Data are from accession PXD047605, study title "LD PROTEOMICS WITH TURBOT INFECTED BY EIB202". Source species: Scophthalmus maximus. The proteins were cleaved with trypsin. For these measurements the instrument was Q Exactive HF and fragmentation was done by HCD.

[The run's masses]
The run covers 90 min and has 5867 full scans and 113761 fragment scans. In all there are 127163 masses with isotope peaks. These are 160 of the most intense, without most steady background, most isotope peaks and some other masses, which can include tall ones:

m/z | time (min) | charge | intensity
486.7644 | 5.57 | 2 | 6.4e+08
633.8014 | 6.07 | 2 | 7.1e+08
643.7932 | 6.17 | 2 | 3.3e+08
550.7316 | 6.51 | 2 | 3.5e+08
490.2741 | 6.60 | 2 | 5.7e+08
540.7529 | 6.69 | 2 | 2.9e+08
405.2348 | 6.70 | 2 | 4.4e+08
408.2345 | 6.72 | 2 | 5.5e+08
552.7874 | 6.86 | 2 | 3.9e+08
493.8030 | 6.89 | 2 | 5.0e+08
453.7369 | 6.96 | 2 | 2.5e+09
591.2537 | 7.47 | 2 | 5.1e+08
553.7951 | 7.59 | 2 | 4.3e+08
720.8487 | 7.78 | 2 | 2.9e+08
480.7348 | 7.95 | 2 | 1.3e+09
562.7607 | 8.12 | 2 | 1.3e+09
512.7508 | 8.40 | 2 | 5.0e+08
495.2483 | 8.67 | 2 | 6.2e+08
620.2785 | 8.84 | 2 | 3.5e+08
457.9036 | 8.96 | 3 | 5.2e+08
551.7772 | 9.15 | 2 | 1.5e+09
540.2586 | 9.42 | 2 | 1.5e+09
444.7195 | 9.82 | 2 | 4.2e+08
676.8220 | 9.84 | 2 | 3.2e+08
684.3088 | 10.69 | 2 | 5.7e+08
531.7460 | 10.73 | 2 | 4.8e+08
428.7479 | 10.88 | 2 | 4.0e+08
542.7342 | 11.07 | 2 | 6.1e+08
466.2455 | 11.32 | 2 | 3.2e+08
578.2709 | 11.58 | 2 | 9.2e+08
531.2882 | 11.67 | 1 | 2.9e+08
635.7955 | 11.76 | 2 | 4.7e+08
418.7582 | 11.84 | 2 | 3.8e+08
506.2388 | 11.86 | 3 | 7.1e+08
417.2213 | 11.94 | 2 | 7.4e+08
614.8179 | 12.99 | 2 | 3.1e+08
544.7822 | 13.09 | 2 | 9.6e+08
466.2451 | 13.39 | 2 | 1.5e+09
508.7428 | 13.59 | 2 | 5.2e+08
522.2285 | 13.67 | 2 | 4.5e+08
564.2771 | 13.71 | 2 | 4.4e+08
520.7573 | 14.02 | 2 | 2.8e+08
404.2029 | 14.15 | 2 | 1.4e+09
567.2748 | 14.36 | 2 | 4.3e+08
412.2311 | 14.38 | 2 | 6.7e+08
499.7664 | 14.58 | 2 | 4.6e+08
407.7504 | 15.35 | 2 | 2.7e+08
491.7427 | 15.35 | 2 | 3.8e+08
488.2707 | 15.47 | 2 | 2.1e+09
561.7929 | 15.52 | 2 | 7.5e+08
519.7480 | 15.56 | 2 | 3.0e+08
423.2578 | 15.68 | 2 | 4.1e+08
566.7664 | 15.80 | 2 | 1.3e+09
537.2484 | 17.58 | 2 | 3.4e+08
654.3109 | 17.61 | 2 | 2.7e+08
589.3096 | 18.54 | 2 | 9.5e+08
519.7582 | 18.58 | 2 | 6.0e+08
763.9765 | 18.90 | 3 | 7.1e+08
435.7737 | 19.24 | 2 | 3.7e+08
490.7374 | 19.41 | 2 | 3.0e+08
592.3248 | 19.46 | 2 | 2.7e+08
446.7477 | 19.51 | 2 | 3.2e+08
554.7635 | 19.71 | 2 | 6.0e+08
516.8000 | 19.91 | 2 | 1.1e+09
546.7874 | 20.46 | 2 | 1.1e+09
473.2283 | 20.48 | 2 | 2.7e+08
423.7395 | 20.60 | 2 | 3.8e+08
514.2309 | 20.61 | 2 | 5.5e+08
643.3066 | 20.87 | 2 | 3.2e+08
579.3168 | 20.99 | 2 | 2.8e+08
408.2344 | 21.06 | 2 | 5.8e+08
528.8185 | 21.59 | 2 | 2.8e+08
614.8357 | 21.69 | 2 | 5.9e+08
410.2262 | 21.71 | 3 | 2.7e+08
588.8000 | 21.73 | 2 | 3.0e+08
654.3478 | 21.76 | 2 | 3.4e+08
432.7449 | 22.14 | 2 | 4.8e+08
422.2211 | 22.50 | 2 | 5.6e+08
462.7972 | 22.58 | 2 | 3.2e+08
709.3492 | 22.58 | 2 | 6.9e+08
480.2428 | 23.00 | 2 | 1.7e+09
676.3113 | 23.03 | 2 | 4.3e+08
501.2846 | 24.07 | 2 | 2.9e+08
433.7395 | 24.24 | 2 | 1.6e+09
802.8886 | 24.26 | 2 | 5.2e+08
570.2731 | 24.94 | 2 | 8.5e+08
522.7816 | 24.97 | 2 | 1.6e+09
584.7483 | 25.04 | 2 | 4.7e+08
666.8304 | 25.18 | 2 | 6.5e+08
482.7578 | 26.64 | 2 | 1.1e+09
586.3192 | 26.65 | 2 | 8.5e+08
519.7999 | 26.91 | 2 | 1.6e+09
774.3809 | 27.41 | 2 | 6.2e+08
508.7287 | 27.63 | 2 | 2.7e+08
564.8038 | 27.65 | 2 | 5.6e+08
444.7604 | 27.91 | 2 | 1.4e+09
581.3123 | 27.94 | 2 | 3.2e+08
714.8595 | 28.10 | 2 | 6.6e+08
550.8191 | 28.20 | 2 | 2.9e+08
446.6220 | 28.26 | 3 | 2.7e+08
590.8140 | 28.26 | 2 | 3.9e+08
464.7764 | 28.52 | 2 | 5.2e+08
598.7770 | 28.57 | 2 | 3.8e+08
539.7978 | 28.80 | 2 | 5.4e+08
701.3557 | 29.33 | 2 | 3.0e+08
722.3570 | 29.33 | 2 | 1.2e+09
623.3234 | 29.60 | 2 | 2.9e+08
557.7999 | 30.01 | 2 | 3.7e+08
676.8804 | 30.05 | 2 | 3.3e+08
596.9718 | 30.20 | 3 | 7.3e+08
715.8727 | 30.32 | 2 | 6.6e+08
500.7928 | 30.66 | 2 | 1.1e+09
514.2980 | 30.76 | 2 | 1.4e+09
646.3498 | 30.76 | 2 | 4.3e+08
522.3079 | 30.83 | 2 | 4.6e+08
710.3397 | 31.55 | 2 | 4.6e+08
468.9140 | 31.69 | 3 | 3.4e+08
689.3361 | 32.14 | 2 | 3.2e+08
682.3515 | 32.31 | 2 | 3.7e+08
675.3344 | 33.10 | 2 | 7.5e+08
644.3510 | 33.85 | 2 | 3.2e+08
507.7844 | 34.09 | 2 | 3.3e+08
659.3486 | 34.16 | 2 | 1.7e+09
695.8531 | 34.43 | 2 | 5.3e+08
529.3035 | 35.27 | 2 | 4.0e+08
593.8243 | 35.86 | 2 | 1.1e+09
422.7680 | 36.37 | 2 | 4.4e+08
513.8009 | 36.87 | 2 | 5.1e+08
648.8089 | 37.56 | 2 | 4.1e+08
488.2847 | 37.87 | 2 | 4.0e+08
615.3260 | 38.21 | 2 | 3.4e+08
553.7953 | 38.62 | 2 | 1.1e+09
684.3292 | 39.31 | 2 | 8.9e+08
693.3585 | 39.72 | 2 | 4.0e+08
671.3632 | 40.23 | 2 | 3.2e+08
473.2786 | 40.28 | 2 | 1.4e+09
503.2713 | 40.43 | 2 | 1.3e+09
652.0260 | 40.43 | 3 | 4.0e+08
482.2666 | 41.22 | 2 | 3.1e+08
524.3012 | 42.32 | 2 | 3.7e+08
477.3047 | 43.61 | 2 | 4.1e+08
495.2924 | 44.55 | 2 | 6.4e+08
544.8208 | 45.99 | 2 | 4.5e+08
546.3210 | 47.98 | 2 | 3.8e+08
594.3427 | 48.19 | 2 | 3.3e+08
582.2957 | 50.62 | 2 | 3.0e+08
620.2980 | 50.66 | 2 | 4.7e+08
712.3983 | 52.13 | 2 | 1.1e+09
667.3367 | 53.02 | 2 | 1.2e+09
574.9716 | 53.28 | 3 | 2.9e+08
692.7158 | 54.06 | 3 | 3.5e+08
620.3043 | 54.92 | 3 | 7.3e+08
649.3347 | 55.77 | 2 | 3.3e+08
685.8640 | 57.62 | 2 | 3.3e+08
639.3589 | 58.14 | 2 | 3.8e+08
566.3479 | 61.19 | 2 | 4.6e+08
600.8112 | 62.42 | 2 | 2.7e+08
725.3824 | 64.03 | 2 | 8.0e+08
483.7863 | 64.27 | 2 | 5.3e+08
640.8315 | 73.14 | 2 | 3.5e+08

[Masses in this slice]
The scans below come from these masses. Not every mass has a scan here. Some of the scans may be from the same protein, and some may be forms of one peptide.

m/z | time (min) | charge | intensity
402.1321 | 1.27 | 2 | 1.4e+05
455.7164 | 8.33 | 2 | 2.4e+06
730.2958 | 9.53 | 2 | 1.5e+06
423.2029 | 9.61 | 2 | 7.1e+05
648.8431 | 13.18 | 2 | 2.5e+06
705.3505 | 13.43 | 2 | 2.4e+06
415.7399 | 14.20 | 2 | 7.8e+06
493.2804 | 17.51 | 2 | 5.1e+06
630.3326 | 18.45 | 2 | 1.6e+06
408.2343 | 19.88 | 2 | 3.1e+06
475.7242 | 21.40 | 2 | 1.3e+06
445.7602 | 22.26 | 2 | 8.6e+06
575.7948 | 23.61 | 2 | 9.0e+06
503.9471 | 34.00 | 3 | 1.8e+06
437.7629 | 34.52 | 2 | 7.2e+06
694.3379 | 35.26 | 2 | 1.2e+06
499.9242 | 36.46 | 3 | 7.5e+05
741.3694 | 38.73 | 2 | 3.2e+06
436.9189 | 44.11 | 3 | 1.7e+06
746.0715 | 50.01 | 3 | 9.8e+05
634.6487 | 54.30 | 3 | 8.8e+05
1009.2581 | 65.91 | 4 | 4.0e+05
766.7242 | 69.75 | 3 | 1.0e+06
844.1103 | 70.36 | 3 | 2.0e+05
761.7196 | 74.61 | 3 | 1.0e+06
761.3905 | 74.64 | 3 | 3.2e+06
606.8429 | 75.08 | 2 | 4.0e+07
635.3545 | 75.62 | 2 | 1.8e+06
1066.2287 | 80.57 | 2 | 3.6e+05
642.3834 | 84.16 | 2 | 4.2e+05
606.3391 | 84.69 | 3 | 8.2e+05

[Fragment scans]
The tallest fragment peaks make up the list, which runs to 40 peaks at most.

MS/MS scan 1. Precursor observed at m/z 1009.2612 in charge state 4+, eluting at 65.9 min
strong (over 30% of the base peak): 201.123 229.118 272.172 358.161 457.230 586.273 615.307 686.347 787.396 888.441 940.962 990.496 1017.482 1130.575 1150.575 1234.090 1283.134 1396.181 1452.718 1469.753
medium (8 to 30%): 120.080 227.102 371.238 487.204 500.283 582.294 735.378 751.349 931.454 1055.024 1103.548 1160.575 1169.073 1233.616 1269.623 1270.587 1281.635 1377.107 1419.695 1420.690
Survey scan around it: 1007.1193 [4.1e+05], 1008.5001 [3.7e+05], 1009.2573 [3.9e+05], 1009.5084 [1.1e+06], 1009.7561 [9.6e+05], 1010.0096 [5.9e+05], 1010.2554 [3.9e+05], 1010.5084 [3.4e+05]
Peak annotations: 272.172 -> y2 | 371.238 -> y3 | 500.283 -> y4 | 615.307 -> y5 | 686.347 -> y6 | 787.396 -> y7 | 888.441 -> y8 | 1017.482 -> y9 | 1130.575 -> y10 | 1469.753 -> y13 | 735.378 -> y13^2 | 1419.695 -> y26^2 | 229.118 -> b2 | 358.161 -> b3 | 457.230 -> b4 | 586.273 -> b5 | 1169.073 -> b22^2 | 1283.134 -> b24^2 | 1396.181 -> b26^2 | 1452.718 -> b27^2 | 940.962 -> y17-NH3^2 | 990.496 -> y18-NH3^2 | 201.123 -> a2 | 227.102 -> internal-EP | 487.204 -> internal-EEVE
Peptide: VEEVEPESIIAPSHNTAPHVEAEVPEILETTADEVPR (confidence 0.90)

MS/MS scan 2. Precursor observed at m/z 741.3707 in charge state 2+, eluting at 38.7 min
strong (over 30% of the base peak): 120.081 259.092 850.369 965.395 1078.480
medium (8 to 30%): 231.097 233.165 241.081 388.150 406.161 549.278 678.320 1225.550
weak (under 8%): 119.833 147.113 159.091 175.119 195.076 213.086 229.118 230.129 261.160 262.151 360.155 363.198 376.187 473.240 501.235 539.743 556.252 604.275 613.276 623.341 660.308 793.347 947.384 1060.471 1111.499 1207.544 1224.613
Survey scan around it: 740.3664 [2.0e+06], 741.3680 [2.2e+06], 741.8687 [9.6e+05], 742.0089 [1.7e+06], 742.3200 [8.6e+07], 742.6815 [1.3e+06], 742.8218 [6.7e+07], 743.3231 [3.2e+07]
Peak annotations: 147.113 -> y1 | 623.341 -> y5 | 1224.613 -> y11 | 230.129 -> a2 | 120.081 -> imm F | 159.091 -> imm W
Peptide: WATGENTVFIDTK (confidence 0.90)
Probable second peptide in the scan: EEFLDGDEWTSR, 2+, precursor 742.32. Ions: 175.119 -> y1 | 259.092 -> b2 | 262.151 -> y2 | 363.198 -> y3 | 406.161 -> b3 | 549.278 -> y4 | 678.320 -> y5 | 793.347 -> y6 | 850.369 -> y7 | 965.395 -> y8 | 1078.480 -> y9 | 1225.550 -> y10

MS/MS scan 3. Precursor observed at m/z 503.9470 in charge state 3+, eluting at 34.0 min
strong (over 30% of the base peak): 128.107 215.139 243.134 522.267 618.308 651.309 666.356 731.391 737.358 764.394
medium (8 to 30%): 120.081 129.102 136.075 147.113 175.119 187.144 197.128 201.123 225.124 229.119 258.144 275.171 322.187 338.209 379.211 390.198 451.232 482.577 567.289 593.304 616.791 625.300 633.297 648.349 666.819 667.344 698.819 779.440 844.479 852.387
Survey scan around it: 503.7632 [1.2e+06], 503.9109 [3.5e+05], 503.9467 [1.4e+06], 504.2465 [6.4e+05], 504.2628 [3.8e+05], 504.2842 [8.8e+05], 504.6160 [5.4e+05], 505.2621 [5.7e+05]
Peak annotations: 147.113 -> y1 | 275.171 -> y2 | 390.198 -> y3 | 618.308 -> y5 | 731.391 -> y6 | 844.479 -> y7 | 648.349 -> y12^2 | 215.139 -> b2 | 567.289 -> b6 | 666.356 -> b7 | 779.440 -> b8 | 129.102 -> y1-H2O | 258.144 -> y2-NH3 | 197.128 -> b2-H2O | 187.144 -> a2
Peptide: TISHGAVLLDLDQK (confidence 0.99)
Probable second peptide in the scan: ELLEAEFR, 2+, precursor 503.76. Ions: 175.119 -> y1 | 243.134 -> b2 | 322.187 -> y2 | 451.232 -> y3 | 522.267 -> y4 | 651.309 -> y5 | 764.394 -> y6

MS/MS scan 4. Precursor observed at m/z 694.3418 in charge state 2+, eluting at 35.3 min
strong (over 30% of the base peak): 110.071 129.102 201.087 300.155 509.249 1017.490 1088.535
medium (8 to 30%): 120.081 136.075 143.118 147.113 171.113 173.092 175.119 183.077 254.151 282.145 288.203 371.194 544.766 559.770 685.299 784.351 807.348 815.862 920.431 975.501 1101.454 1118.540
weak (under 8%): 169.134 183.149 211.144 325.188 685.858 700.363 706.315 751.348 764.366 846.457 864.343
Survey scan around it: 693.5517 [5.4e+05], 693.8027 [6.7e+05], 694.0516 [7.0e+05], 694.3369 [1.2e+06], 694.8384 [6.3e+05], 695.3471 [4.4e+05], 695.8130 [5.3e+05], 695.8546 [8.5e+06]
Peak annotations: 147.113 -> y1 | 807.348 -> y6 | 920.431 -> y7 | 1017.490 -> y8 | 509.249 -> y8^2 | 1088.535 -> y9 | 544.766 -> y9^2 | 201.087 -> b2 | 300.155 -> b3 | 371.194 -> b4 | 129.102 -> y1-H2O | 183.077 -> b2-H2O | 282.145 -> b3-H2O | 173.092 -> a2 | 143.118 -> internal-AV-CO | 171.113 -> internal-AV | 183.149 -> internal-PL-CO | 211.144 -> internal-PL
Peptide: EAVAPLTDEEWK (confidence 0.99)

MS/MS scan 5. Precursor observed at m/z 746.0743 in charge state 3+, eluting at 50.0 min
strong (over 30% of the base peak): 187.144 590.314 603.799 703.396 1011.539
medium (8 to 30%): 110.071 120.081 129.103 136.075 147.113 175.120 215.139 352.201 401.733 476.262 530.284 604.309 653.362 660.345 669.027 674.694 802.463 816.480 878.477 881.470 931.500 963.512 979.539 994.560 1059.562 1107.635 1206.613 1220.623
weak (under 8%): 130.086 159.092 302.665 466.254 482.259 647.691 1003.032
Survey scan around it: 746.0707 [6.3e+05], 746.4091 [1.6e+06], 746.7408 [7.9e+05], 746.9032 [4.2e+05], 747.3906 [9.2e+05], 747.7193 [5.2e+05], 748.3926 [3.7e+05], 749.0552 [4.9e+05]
Peak annotations: 147.113 -> y1 | 590.314 -> y5 | 703.396 -> y6 | 352.201 -> y6^2 | 816.480 -> y7 | 963.512 -> y8 | 482.259 -> y8^2 | 1220.623 -> y10 | 660.345 -> y11^2 | 1011.539 -> y18^2 | 674.694 -> y18^3 | 215.139 -> b2 | 129.103 -> y1-H2O | 130.086 -> y1-NH3 | 979.539 -> y18-CH4SO^2 | 1003.032 -> y18-NH3^2 | 1059.562 -> y19-NH3^2 | 187.144 -> a2 | 476.262 -> internal-PGIAH | 110.071 -> imm H
Peptide: TLPGIAHQVVEQM(ox)IISDQIK (confidence 0.90)

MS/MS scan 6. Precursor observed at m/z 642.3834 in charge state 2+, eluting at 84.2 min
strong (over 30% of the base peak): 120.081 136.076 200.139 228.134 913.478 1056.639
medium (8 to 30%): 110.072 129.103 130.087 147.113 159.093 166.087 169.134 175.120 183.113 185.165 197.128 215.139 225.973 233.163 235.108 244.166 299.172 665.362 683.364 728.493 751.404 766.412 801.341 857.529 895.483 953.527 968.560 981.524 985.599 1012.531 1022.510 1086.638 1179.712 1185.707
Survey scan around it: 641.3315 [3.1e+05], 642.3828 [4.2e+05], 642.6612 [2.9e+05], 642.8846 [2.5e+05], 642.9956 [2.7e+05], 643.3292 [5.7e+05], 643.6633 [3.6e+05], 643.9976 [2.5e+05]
Peak annotations: 147.113 -> y1 | 728.493 -> y6 | 857.529 -> y7 | 985.599 -> y8 | 1056.639 -> y9 | 228.134 -> b2 | 299.172 -> b3 | 129.103 -> y1-H2O | 130.087 -> y1-NH3 | 968.560 -> y8-NH3 | 200.139 -> a2
Peptide: NLAQELIELLK (confidence 0.90)

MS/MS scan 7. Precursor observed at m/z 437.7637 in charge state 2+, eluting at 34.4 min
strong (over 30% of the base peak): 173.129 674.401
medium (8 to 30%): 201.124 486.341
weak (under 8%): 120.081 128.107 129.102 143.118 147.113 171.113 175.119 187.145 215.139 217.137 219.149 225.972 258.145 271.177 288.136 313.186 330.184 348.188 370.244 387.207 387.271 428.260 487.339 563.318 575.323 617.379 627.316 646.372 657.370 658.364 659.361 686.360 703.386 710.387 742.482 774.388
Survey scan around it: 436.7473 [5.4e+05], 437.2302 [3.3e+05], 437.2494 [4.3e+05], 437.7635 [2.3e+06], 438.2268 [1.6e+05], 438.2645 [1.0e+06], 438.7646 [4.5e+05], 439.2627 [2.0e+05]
Peak annotations: 175.119 -> y1 | 387.271 -> y3 | 486.341 -> y4 | 617.379 -> y5 | 674.401 -> y6 | 201.124 -> b2 | 258.145 -> b3 | 271.177 -> y2-NH3 | 370.244 -> y3-NH3 | 657.370 -> y6-NH3 | 173.129 -> a2 | 143.118 -> internal-IG-CO | 171.113 -> internal-IG | 288.136 -> internal-GMV | 330.184 -> internal-MVV | 387.207 -> internal-GMVV
Peptide: SIGMVVIR (confidence 0.99)

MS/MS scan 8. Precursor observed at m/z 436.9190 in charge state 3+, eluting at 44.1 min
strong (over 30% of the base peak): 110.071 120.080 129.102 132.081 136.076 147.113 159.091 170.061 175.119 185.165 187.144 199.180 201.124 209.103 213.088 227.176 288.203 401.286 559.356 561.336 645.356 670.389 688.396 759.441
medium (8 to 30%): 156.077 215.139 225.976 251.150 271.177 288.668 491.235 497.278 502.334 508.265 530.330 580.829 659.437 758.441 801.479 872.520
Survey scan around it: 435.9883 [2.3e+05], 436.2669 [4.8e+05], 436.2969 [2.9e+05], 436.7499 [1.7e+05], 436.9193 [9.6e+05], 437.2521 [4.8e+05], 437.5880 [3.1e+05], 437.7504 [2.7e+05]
Peak annotations: 175.119 -> y1 | 288.203 -> y2 | 401.286 -> y3 | 502.334 -> y4 | 559.356 -> y5 | 688.396 -> y6 | 801.479 -> y7 | 872.520 -> y8 | 508.265 -> b4 | 271.177 -> y2-NH3 | 670.389 -> y6-H2O | 187.144 -> internal-TI-CO | 199.180 -> internal-IL-CO | 209.103 -> internal-HA | 215.139 -> internal-TI | 227.176 -> internal-IL | 251.150 -> internal-IH | 110.071 -> imm H | 159.091 -> imm W
Peptide: WIHALEGTILR (confidence 0.99)

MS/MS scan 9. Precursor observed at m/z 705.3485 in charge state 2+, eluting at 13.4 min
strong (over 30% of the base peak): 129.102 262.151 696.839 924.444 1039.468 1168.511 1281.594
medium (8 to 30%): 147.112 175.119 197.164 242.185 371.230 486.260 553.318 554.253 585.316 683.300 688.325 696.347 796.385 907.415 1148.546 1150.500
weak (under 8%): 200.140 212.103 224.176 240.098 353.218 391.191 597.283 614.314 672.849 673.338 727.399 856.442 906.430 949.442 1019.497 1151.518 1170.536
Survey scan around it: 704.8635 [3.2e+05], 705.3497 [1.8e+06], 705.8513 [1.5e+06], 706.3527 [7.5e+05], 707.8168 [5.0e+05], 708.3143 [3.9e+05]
Peak annotations: 175.119 -> y1 | 262.151 -> y2 | 391.191 -> y3 | 554.253 -> y4 | 683.300 -> y5 | 796.385 -> y6 | 924.444 -> y7 | 1039.468 -> y8 | 1168.511 -> y9 | 1281.594 -> y10 | 242.185 -> b2 | 371.230 -> b3 | 486.260 -> b4 | 614.314 -> b5 | 727.399 -> b6 | 856.442 -> b7 | 1019.497 -> b8 | 1148.546 -> b9 | 906.430 -> y7-H2O | 907.415 -> y7-NH3 | 1150.500 -> y9-H2O | 224.176 -> b2-H2O | 353.218 -> b3-H2O | 597.283 -> b5-NH3 | 696.347 -> parent-H2O^2 | 696.839 -> parent-NH3^2
Peptide: KLEDQLEYESR (confidence 0.99)

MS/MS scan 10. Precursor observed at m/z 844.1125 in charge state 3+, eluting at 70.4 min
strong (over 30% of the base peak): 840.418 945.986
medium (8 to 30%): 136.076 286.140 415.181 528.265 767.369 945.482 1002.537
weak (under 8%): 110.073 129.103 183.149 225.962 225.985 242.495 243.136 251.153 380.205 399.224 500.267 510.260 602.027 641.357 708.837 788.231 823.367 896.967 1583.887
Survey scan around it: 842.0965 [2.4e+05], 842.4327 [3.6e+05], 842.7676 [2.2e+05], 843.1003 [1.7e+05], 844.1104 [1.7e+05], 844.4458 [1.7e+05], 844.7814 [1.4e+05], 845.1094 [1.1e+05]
Peak annotations: 840.418 -> y14^2 | 896.967 -> y15^2 | 945.482 -> y16^2 | 286.140 -> b3 | 399.224 -> b4 | 528.265 -> b5 | 641.357 -> b6 | 129.103 -> y1-H2O | 510.260 -> b5-H2O | 243.136 -> internal-IE | 767.369 -> internal-PPWEEK | 945.986 -> y16^2 M+1
Peptide: GDLIEIPLPPWEEKPDEPTNIK (confidence 0.90)

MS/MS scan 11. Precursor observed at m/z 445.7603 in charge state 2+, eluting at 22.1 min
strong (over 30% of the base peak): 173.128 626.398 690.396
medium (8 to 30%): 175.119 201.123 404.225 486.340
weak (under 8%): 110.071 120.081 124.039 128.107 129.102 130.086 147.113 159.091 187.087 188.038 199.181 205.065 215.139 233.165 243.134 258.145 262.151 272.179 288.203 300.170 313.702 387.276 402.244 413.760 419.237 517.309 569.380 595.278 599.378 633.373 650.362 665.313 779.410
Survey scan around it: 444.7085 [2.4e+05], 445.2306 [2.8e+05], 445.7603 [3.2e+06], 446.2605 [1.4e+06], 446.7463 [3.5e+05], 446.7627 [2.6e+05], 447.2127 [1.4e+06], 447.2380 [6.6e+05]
Relative to scan 7, the neutral mass is about 15.99 Da heavier. Recurring here: that scan's b2, b3, y1 and y4. Moved by the same mass: that scan's y5 to 633.373, y6 to 690.396.
Peak annotations: 175.119 -> y1 | 288.203 -> y2 | 486.340 -> y4 | 633.373 -> y5 | 690.396 -> y6 | 402.244 -> y7^2 | 201.123 -> b2 | 258.145 -> b3 | 569.380 -> y5-CH4SO | 626.398 -> y6-CH4SO | 173.128 -> a2 | 413.760 -> parent-CH4SO^2 | 205.065 -> internal-GM(ox)
Peptide: SIGM(ox)VVIR (confidence 0.99)

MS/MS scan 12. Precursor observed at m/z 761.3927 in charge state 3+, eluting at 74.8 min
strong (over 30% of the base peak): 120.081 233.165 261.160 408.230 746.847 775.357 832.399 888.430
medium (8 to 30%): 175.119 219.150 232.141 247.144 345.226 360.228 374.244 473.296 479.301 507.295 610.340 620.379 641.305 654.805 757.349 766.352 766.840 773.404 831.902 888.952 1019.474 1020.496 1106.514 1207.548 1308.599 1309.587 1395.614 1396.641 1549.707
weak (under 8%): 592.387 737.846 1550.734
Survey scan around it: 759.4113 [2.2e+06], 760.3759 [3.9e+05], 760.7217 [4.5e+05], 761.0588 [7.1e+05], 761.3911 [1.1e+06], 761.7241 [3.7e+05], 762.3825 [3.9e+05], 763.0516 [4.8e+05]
Peak annotations: 175.119 -> y1 | 232.141 -> y2 | 345.226 -> y3 | 610.340 -> y5 | 773.404 -> y6 | 888.430 -> y7 | 1019.474 -> y8 | 1106.514 -> y9 | 1207.548 -> y10 | 1308.599 -> y11 | 654.805 -> y11^2 | 1395.614 -> y12 | 746.847 -> y13^2 | 1549.707 -> y14 | 775.357 -> y14^2 | 831.902 -> y15^2 | 261.160 -> b2 | 408.230 -> b3 | 507.295 -> b4 | 620.379 -> b5 | 737.846 -> y13-H2O^2 | 766.352 -> y14-H2O^2 | 766.840 -> y14-NH3^2 | 233.165 -> a2 | 479.301 -> a4 | 592.387 -> a5 | 219.150 -> internal-FV-CO | 247.144 -> internal-FV | 360.228 -> internal-LFV | 120.081 -> imm F | 832.399 -> y15^2 M+1
Peptide: FLFVLLGPSTTSMDYHQIGR (confidence 0.99)

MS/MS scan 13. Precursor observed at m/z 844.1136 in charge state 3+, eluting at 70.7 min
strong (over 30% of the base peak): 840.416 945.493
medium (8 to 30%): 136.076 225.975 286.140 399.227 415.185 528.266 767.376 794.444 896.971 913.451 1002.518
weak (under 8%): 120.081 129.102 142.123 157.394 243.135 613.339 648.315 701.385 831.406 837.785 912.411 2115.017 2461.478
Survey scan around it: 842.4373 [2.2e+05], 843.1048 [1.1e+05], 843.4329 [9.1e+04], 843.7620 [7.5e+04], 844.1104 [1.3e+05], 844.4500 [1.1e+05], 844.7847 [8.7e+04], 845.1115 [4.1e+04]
Same precursor as scan 10 and at about the same time. Recurring here: that scan's b3, b4, b5, y14^2, y15^2 and y16^2.
Peak annotations: 701.385 -> y6 | 913.451 -> y8 | 840.416 -> y14^2 | 896.971 -> y15^2 | 945.493 -> y16^2 | 286.140 -> b3 | 399.227 -> b4 | 528.266 -> b5 | 129.102 -> y1-H2O | 831.406 -> y14-H2O^2 | 243.135 -> internal-IE | 767.376 -> internal-PPWEEK
Peptide: GDLIEIPLPPWEEKPDEPTNIK (confidence 0.90)

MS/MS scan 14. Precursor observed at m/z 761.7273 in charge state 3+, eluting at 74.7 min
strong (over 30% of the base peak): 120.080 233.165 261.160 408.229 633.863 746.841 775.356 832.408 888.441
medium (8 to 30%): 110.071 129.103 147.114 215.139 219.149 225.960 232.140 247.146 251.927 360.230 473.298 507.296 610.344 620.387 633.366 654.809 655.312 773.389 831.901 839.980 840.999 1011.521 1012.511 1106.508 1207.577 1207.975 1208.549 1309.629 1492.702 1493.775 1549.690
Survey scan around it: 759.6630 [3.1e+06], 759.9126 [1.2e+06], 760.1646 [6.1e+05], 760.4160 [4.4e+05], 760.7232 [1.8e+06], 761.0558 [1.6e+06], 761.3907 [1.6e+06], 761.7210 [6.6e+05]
Peak annotations: 232.140 -> y2 | 610.344 -> y5 | 888.441 -> y7 | 1106.508 -> y9 | 654.809 -> y11^2 | 1492.702 -> y13 | 746.841 -> y13^2 | 1549.690 -> y14 | 775.356 -> y14^2 | 831.901 -> y15^2 | 1011.521 -> y18^2 | 261.160 -> b2 | 408.229 -> b3 | 507.296 -> b4 | 620.387 -> b5 | 233.165 -> a2 | 219.149 -> internal-FV-CO | 247.146 -> internal-FV | 360.230 -> internal-LFV | 110.071 -> imm H | 120.080 -> imm F | 655.312 -> y11^2 M+1 | 832.408 -> y15^2 M+1
Peptide: FLFVLLGPSTTSMDYHQIGR with an M+1 precursor (confidence 0.99)

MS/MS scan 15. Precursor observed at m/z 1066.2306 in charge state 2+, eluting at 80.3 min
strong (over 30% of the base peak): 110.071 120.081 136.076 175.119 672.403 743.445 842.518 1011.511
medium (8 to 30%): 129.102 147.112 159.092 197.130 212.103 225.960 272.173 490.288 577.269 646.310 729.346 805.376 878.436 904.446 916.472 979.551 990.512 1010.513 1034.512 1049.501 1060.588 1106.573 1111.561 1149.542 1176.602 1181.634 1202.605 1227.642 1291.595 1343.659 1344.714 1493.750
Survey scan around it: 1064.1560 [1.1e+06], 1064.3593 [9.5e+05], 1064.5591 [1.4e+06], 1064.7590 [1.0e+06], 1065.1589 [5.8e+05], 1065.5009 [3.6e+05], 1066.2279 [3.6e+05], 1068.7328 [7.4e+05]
Peak annotations: no assignments
Peptide: unknown

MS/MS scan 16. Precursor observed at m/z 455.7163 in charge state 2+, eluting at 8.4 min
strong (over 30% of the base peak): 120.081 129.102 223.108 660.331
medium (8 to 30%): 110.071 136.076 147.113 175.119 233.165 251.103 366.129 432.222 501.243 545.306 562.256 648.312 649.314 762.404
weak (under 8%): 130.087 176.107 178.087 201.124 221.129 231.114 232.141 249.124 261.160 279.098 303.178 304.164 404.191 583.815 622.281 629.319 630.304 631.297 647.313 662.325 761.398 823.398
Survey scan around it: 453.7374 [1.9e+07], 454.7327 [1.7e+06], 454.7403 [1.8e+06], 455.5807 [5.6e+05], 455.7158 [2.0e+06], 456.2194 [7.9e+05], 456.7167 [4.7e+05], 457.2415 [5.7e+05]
Peak annotations: 175.119 -> y1 | 304.164 -> y2 | 432.222 -> y3 | 545.306 -> y4 | 660.331 -> y5 | 823.398 -> y6 | 251.103 -> b2 | 366.129 -> b3 | 223.108 -> a2 | 279.098 -> internal-YD | 136.076 -> imm Y
Peptide: SYDLQER (confidence 0.99)

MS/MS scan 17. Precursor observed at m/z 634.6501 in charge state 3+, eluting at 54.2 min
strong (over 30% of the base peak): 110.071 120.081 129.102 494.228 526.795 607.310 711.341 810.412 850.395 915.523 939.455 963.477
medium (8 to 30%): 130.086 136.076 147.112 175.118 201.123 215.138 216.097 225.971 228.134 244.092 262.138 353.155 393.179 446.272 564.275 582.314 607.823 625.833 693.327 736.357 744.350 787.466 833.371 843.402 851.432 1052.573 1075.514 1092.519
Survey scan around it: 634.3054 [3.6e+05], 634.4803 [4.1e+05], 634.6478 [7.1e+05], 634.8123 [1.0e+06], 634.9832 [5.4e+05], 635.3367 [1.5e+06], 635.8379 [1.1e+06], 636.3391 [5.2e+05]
Peak annotations: 147.112 -> y1 | 262.138 -> y2 | 393.179 -> y3 | 494.228 -> y4 | 607.310 -> y5 | 736.357 -> y6 | 850.395 -> y7 | 963.477 -> y8 | 1092.519 -> y9 | 564.275 -> b5 | 711.341 -> b6 | 810.412 -> b7 | 939.455 -> b8 | 129.102 -> y1-H2O | 130.086 -> y1-NH3 | 833.371 -> y7-NH3 | 693.327 -> b6-H2O | 215.138 -> internal-LT | 216.097 -> internal-NE-CO | 228.134 -> internal-LN | 244.092 -> internal-NE | 110.071 -> imm H | 120.081 -> imm F
Peptide: TPHEVFVELNELTMDK (confidence 0.99)

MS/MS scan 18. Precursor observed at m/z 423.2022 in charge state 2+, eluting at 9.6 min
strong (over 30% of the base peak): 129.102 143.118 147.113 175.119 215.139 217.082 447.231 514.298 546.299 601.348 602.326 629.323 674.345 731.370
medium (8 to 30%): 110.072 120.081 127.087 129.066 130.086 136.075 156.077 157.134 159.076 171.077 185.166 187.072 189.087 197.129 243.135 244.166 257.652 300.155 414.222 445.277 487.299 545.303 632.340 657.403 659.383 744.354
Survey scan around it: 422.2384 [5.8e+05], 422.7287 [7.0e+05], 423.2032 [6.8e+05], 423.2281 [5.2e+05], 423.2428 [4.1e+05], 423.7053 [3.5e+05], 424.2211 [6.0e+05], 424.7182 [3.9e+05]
Peak annotations: 175.119 -> y1 | 514.298 -> y4 | 257.652 -> y4^2 | 629.323 -> y5 | 744.354 -> y6 | 217.082 -> b2 | 189.087 -> a2
Peptide: TDDPLER (confidence 0.98)

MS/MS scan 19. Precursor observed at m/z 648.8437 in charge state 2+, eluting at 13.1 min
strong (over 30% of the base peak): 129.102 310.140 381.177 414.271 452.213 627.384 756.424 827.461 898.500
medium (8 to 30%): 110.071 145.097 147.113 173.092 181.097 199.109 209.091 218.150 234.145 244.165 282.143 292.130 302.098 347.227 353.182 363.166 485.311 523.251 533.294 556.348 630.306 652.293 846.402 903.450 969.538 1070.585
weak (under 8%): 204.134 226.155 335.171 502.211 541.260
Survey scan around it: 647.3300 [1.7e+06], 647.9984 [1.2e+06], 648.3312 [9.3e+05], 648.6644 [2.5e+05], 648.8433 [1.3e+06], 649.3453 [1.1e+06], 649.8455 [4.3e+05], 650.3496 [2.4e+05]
Peak annotations: 147.113 -> y1 | 218.150 -> y2 | 414.271 -> y4 | 485.311 -> y5 | 556.348 -> y6 | 627.384 -> y7 | 756.424 -> y8 | 827.461 -> y9 | 898.500 -> y10 | 969.538 -> y11 | 1070.585 -> y12 | 541.260 -> b6 | 129.102 -> y1-H2O | 209.091 -> b2-H2O | 310.140 -> b3-H2O | 381.177 -> b4-H2O | 452.213 -> b5-H2O | 523.251 -> b6-H2O | 652.293 -> b7-H2O | 199.109 -> a2 | 145.097 -> internal-TA-CO | 173.092 -> internal-TA
Peptide: EPTAAAEAAAPVAK (confidence 0.99)

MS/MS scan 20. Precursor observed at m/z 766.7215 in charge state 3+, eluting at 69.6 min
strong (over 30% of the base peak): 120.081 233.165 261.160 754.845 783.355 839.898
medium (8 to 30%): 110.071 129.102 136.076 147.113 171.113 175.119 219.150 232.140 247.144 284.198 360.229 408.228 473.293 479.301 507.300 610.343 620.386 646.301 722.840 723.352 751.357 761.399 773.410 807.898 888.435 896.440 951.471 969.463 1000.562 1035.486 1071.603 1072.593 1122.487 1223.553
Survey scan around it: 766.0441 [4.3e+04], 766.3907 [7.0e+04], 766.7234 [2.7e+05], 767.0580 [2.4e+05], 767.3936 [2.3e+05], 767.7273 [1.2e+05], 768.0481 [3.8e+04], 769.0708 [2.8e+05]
Relative to scan 12, the neutral mass is about 15.99 Da heavier. Recurring here: that scan's b3, b4, b5, y1, y2, y5, y6 and y7. Moved by the same mass, divided by the ion's charge: scan 12's y10 to 1223.553, y13^2 to 754.845, y14^2 to 783.355, y15^2 to 839.898.
Peak annotations: 175.119 -> y1 | 232.140 -> y2 | 610.343 -> y5 | 773.410 -> y6 | 888.435 -> y7 | 1223.553 -> y10 | 754.845 -> y13^2 | 783.355 -> y14^2 | 839.898 -> y15^2 | 896.440 -> y16^2 | 261.160 -> b2 | 408.228 -> b3 | 507.300 -> b4 | 620.386 -> b5 | 751.357 -> y14-CH4SO^2 | 807.898 -> y15-CH4SO^2 | 233.165 -> a2 | 479.301 -> a4 | 171.113 -> internal-LG | 219.150 -> internal-FV-CO | 247.144 -> internal-FV | 284.198 -> internal-LLG | 360.229 -> internal-LFV | 110.071 -> imm H | 120.081 -> imm F | 136.076 -> imm Y
Peptide: FLFVLLGPSTTSM(ox)DYHQIGR (confidence 0.99)

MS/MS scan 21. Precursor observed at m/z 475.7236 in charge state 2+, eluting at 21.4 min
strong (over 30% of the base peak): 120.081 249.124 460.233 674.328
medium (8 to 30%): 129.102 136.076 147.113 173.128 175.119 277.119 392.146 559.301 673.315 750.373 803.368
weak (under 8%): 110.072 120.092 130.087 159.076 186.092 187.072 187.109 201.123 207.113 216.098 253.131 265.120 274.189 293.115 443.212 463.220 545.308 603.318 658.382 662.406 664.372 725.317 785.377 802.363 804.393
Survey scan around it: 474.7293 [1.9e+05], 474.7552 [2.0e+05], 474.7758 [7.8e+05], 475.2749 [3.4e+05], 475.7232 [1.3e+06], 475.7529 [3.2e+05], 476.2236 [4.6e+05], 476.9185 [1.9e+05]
Peak annotations: 175.119 -> y1 | 460.233 -> y4 | 559.301 -> y5 | 674.328 -> y6 | 803.368 -> y7 | 277.119 -> b2 | 392.146 -> b3 | 443.212 -> y4-NH3 | 249.124 -> a2 | 120.081 -> imm F
Peptide: FEDVPGMR (confidence 0.99)

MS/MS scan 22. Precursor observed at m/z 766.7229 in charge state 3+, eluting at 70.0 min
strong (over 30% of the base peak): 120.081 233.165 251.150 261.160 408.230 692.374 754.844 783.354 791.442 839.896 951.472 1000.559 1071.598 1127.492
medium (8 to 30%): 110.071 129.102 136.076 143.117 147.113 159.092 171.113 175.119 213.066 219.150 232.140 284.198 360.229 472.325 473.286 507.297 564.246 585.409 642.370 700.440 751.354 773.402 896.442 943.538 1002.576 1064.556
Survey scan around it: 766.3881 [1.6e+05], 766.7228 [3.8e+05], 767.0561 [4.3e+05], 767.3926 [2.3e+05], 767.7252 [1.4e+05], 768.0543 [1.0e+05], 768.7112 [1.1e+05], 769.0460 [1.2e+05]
Same precursor as scan 20 and at about the same time. Shared peaks include that scan's b4, y1, y2, y6, y13^2, y14^2, y15^2 and y16^2.
Peak annotations: 175.119 -> y1 | 232.140 -> y2 | 473.286 -> y4 | 773.402 -> y6 | 754.844 -> y13^2 | 783.354 -> y14^2 | 839.896 -> y15^2 | 896.442 -> y16^2 | 261.160 -> b2 | 408.230 -> b3 | 507.297 -> b4 | 751.354 -> y14-CH4SO^2 | 233.165 -> a2 | 143.117 -> internal-LG-CO | 171.113 -> internal-LG | 284.198 -> internal-LLG | 360.229 -> internal-LFV | 110.071 -> imm H | 120.081 -> imm F | 136.076 -> imm Y
Peptide: FLFVLLGPSTTSM(ox)DYHQIGR (confidence 0.99)

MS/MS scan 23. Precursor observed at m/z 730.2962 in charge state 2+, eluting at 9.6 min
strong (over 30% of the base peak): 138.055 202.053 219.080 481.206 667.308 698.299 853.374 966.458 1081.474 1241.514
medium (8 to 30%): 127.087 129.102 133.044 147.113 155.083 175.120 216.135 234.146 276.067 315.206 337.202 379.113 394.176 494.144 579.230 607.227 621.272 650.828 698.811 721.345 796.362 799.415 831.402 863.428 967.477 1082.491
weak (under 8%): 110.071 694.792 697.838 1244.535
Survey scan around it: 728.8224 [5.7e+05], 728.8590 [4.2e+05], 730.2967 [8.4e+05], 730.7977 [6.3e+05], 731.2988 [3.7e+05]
Peak annotations: 147.113 -> y1 | 234.146 -> y2 | 394.176 -> y3 | 481.206 -> y4 | 667.308 -> y6 | 796.362 -> y7 | 853.374 -> y8 | 966.458 -> y9 | 1081.474 -> y10 | 1241.514 -> y11 | 219.080 -> b2 | 379.113 -> b3 | 494.144 -> b4 | 607.227 -> b5 | 129.102 -> y1-H2O | 216.135 -> y2-H2O | 155.083 -> b2-CH4SO | 579.230 -> a5 | 698.299 -> parent-CH4SO^2 | 276.067 -> internal-C(cam)D | 133.044 -> imm C(cam)
Peptide: AM(ox)C(cam)DLGESVSC(cam)SK (confidence 0.99)

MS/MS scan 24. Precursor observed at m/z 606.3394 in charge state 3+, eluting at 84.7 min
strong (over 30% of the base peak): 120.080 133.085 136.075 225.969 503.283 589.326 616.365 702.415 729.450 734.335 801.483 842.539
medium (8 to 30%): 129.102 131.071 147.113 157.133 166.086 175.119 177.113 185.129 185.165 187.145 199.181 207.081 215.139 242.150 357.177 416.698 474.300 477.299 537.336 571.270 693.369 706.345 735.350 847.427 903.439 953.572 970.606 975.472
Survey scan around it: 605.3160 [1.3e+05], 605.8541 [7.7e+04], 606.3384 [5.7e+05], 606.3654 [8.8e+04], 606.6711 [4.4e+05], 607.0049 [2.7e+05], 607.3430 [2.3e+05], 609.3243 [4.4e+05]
Peak annotations: 147.113 -> y1 | 503.283 -> y4 | 616.365 -> y5 | 729.450 -> y6 | 842.539 -> y7 | 970.606 -> y8 | 185.129 -> b2 | 571.270 -> b6 | 734.335 -> b7 | 847.427 -> b8 | 975.472 -> b9 | 129.102 -> y1-H2O | 953.572 -> y8-NH3 | 157.133 -> a2 | 706.345 -> a7 | 242.150 -> internal-LQ | 357.177 -> internal-IDQ | 136.075 -> imm Y
Peptide: LAEADAYLQILIDQLK (confidence 0.99)

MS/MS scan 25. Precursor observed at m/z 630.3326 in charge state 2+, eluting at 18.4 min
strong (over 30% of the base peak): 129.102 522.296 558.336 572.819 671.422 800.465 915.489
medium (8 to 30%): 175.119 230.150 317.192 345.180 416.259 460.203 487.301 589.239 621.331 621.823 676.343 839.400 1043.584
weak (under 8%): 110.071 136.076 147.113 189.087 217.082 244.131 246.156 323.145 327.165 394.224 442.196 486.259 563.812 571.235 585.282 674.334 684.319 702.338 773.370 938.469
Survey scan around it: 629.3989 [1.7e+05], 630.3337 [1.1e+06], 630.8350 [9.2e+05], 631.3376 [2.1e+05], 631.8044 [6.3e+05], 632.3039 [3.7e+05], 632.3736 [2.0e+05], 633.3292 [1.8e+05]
Peak annotations: 175.119 -> y1 | 246.156 -> y2 | 317.192 -> y3 | 416.259 -> y4 | 487.301 -> y5 | 558.336 -> y6 | 671.422 -> y7 | 800.465 -> y8 | 915.489 -> y9 | 1043.584 -> y10 | 522.296 -> y10^2 | 572.819 -> y11^2 | 217.082 -> b2 | 345.180 -> b3 | 460.203 -> b4 | 589.239 -> b5 | 702.338 -> b6 | 773.370 -> b7 | 563.812 -> y11-H2O^2 | 327.165 -> b3-H2O | 442.196 -> b4-H2O | 571.235 -> b5-H2O | 684.319 -> b6-H2O | 189.087 -> a2 | 674.334 -> a6 | 621.331 -> parent-H2O^2 | 621.823 -> parent-NH3^2 | 230.150 -> internal-TK | 244.131 -> internal-KD | 486.259 -> internal-KDEI
Peptide: DTKDEIAAVAAR (confidence 0.99)

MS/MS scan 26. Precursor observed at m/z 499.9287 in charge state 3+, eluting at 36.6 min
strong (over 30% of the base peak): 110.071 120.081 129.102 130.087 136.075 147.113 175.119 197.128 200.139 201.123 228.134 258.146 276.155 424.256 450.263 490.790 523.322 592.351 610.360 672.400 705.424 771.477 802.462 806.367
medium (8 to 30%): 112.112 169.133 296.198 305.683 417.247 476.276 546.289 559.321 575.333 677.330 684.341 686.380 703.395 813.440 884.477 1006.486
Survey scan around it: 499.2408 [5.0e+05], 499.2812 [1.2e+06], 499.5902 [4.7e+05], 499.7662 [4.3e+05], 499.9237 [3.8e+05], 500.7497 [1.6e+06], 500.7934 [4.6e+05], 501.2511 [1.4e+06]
Peak annotations: 175.119 -> y1 | 417.247 -> y3 | 546.289 -> y4 | 677.330 -> y5 | 806.367 -> y6 | 1006.486 -> y8 | 684.341 -> y11-NH3^2 | 575.333 -> b5-H2O | 110.071 -> imm H
Peptide: LQLHTVEMELER (confidence 0.98)

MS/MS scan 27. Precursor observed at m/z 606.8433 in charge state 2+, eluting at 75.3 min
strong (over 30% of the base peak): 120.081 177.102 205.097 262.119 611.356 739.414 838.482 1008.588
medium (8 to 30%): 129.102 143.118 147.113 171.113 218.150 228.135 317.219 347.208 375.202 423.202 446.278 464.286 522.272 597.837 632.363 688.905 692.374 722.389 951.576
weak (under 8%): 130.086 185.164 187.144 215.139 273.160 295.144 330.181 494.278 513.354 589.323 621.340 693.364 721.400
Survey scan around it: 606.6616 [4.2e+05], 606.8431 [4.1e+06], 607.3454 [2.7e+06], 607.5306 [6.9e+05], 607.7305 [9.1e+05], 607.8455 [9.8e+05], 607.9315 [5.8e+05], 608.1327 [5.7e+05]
Peak annotations: 147.113 -> y1 | 218.150 -> y2 | 317.219 -> y3 | 464.286 -> y4 | 611.356 -> y5 | 739.414 -> y6 | 838.482 -> y7 | 1008.588 -> y9 | 205.097 -> b2 | 262.119 -> b3 | 375.202 -> b4 | 129.102 -> y1-H2O | 130.086 -> y1-NH3 | 446.278 -> y4-H2O | 722.389 -> y6-NH3 | 177.102 -> a2 | 347.208 -> a4 | 597.837 -> parent-H2O^2 | 143.118 -> internal-GL-CO | 171.113 -> internal-GL | 228.135 -> internal-VQ | 295.144 -> internal-FF | 423.202 -> internal-QFF | 522.272 -> internal-VQFF | 120.081 -> imm F
Peptide: GFGLVQFFVAK (confidence 0.99)

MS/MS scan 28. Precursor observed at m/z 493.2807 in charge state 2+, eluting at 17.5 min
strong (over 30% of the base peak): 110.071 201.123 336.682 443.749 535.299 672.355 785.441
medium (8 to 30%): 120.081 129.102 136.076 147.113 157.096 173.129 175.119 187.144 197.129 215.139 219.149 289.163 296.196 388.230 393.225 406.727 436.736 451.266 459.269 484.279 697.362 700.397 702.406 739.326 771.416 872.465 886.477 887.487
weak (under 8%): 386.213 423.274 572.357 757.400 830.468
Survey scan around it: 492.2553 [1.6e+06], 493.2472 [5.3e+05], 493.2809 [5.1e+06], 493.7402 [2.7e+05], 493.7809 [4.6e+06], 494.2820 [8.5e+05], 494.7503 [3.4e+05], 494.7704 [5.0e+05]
Peak annotations: 175.119 -> y1 | 289.163 -> y2 | 388.230 -> y3 | 535.299 -> y4 | 672.355 -> y5 | 336.682 -> y5^2 | 785.441 -> y6 | 393.225 -> y6^2 | 443.749 -> y7^2 | 201.123 -> b2 | 451.266 -> b4 | 296.196 -> b3-H2O | 173.129 -> a2 | 423.274 -> a4 | 484.279 -> parent-H2O^2 | 187.144 -> internal-TI-CO | 197.129 -> internal-TI-H2O | 215.139 -> internal-TI | 110.071 -> imm H | 120.081 -> imm F
Peptide: VTIHFVNR (confidence 0.99)

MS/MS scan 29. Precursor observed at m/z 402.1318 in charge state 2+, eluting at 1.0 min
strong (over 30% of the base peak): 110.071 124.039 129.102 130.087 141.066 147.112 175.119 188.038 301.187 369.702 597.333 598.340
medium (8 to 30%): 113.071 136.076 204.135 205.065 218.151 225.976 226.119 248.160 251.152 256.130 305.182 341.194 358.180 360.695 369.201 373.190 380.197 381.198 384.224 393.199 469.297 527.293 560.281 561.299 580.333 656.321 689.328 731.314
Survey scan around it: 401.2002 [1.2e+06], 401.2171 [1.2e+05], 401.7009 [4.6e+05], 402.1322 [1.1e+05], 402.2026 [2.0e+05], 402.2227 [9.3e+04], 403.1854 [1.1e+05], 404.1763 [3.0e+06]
Peak annotations: no assignments
Peptide: no peptide assigned

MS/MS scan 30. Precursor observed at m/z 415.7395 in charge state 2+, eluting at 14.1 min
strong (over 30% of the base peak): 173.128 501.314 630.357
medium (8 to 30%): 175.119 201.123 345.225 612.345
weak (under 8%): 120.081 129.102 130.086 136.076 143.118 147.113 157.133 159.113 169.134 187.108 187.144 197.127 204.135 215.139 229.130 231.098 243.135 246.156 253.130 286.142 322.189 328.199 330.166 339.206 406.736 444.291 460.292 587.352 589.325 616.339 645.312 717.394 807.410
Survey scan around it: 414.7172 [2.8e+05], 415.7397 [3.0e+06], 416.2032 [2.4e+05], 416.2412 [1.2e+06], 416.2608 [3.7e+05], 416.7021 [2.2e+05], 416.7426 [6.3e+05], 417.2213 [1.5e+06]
Peak annotations: 175.119 -> y1 | 246.156 -> y2 | 345.225 -> y3 | 444.291 -> y4 | 501.314 -> y5 | 630.357 -> y6 | 201.123 -> b2 | 330.166 -> b3 | 229.130 -> y2-NH3 | 328.199 -> y3-NH3 | 612.345 -> y6-H2O | 173.128 -> a2 | 406.736 -> parent-H2O^2 | 215.139 -> internal-LE-CO | 243.135 -> internal-LE | 286.142 -> internal-EGV
Peptide: SLEGVVAR (confidence 0.99)

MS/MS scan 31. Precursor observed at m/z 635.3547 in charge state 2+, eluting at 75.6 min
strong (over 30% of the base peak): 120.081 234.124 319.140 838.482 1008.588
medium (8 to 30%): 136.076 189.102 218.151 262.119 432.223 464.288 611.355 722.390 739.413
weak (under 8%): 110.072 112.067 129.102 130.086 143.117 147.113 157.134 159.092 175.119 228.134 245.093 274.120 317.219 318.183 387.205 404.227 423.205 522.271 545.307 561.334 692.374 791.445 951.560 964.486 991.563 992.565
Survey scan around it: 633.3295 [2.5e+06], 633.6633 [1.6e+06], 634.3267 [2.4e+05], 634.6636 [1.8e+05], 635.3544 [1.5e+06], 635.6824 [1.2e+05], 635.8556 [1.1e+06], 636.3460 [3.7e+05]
Against scan 27, the neutral mass is about 57.02 Da heavier. Recurring here: scan 27's y1, y2, y3, y4, y5, y6, y7 and y9. Moved by the same mass: that scan's b2 to 262.119, b3 to 319.140, b4 to 432.223.
Peak annotations: 147.113 -> y1 | 218.151 -> y2 | 317.219 -> y3 | 464.288 -> y4 | 611.355 -> y5 | 739.413 -> y6 | 838.482 -> y7 | 951.560 -> y8 | 1008.588 -> y9 | 262.119 -> b2 | 319.140 -> b3 | 432.223 -> b4 | 129.102 -> y1-H2O | 130.086 -> y1-NH3 | 722.390 -> y6-NH3 | 991.563 -> y9-NH3 | 234.124 -> a2 | 404.227 -> a4 | 228.134 -> internal-VQ | 318.183 -> internal-FGL | 423.205 -> internal-QFF | 522.271 -> internal-VQFF | 120.081 -> imm F
Peptide: (cam)-GFGLVQFFVAK (confidence 0.50)

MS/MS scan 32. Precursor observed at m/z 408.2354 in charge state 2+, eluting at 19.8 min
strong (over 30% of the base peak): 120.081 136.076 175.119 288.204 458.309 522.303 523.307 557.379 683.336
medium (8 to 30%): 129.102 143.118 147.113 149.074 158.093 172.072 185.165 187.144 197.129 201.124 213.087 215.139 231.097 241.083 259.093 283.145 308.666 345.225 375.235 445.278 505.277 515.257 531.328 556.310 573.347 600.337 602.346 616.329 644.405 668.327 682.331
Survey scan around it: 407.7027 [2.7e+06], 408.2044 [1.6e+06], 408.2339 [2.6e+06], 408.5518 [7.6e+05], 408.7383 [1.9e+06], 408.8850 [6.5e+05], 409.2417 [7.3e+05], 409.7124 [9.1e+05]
Peak annotations: 175.119 -> y1 | 288.204 -> y2 | 458.309 -> y4 | 557.379 -> y5 | 259.093 -> b2 | 158.093 -> y1-NH3 | 241.083 -> b2-H2O | 231.097 -> a2
Peptide: EEVGILR (confidence 0.90)

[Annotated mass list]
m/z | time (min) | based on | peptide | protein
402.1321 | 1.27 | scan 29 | unlabelled | -
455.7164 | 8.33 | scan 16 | SYDLQER | Anion exchange protein (A0A6A4S198)
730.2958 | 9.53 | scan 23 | AM(ox)C(cam)DLGESVSC(cam)SK | vkorc1
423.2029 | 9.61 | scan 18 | TDDPLER | Anion exchange protein (A0A6A4S198)
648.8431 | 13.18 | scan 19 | EPTAAAEAAAPVAK | si:dkey-56m19.5
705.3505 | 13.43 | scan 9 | KLEDQLEYESR | osbpl9
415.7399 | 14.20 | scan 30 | SLEGVVAR | 2Fe-2S ferredoxin-type domain-containing protein (A0A8D2ZIT4)
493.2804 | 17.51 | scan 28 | VTIHFVNR | 2Fe-2S ferredoxin-type domain-containing protein (A0A8D2ZIT4)
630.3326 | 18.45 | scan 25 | DTKDEIAAVAAR | si:dkey-56m19.5
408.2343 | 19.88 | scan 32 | EEVGILR | Mitotic spindle assembly checkpoint protein MAD1 (A0A6A4ST80)
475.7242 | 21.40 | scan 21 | FEDVPGMR | Anion exchange protein (A0A6A4S198)
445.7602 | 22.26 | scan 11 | SIGM(ox)VVIR | Sm protein G (A0A6A4SRE5)
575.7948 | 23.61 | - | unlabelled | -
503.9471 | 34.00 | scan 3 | TISHGAVLLDLDQK | Anion exchange protein (A0A6A4S198)
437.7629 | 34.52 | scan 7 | SIGMVVIR | Sm protein G (A0A6A4SRE5)
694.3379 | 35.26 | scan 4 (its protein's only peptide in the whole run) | EAVAPLTDEEWK | cndp1 (rests on one peptide)
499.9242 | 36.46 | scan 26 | LQLHTVEMELER | Mitotic spindle assembly checkpoint protein MAD1 (A0A6A4ST80)
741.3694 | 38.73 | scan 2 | WATGENTVFIDTK | osbpl9
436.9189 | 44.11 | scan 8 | WIHALEGTILR | osbpl9
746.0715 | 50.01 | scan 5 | TLPGIAHQVVEQM(ox)IISDQIK | Anion exchange protein (A0A6A4S198)
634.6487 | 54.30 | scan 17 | TPHEVFVELNELTMDK | Anion exchange protein (A0A6A4S198)
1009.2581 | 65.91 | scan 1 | VEEVEPESIIAPSHNTAPHVEAEVPEILETTADEVPR | si:dkey-56m19.5
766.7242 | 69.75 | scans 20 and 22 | FLFVLLGPSTTSM(ox)DYHQIGR | Anion exchange protein (A0A6A4S198)
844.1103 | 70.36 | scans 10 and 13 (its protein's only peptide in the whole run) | GDLIEIPLPPWEEKPDEPTNIK | SDHAF2 (rests on one peptide)
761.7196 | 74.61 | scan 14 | FLFVLLGPSTTSMDYHQIGR with an M+1 precursor | Anion exchange protein (A0A6A4S198)
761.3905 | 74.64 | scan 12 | FLFVLLGPSTTSMDYHQIGR | Anion exchange protein (A0A6A4S198)
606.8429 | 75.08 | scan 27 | GFGLVQFFVAK | vkorc1
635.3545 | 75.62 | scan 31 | (cam)-GFGLVQFFVAK (uncertain) | vkorc1, if the peptide is right
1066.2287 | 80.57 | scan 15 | unlabelled | -
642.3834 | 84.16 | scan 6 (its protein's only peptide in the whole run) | NLAQELIELLK | Putative small subunit processome component 20-like (A0A2U9B228) (rests on one peptide)
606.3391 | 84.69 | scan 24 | LAEADAYLQILIDQLK | osbpl9

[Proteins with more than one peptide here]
- Scans 1, 19 and 25: 3 peptides of Calphotin-like (si:dkey-56m19.5, A0A8D3D825). These scans cover residues 19-30, 101-114 and 472-508 of its 650 residues.
- Scans 2, 8, 9 and 24: 4 peptides of Oxysterol-binding protein (osbpl9, A0A8D3DMC8). These scans cover residues 89-99, 141-156, 655-667 and 678-688 of its 758 residues.
- Scans 3, 5, 12, 14, 16, 17, 18, 20, 21 and 22: 7 peptides of Anion exchange protein (F2P81_021842, A0A6A4S198). These scans cover residues 225-231, 271-278, 310-325, 370-403, 556-575 and 666-672 of its 1273 residues.
- Scans 23 and 27: 2 peptides of vitamin-K-epoxide reductase (warfarin-sensitive) (vkorc1, A0A2U9CP49). These scans cover residues 46-58 and 67-77 of its 169 residues. Scan 31 may belong here too.
- Scans 26 and 32: 2 peptides of Mitotic spindle assembly checkpoint protein MAD1 (F2P81_010037, A0A6A4ST80). These scans cover residues 500-511 and 529-535 of its 756 residues.
- Scans 28 and 30: 2 peptides of 2Fe-2S ferredoxin-type domain-containing protein (LOC118309680, A0A8D2ZIT4). These scans cover residues 103-110 and 195-202 of its 218 residues.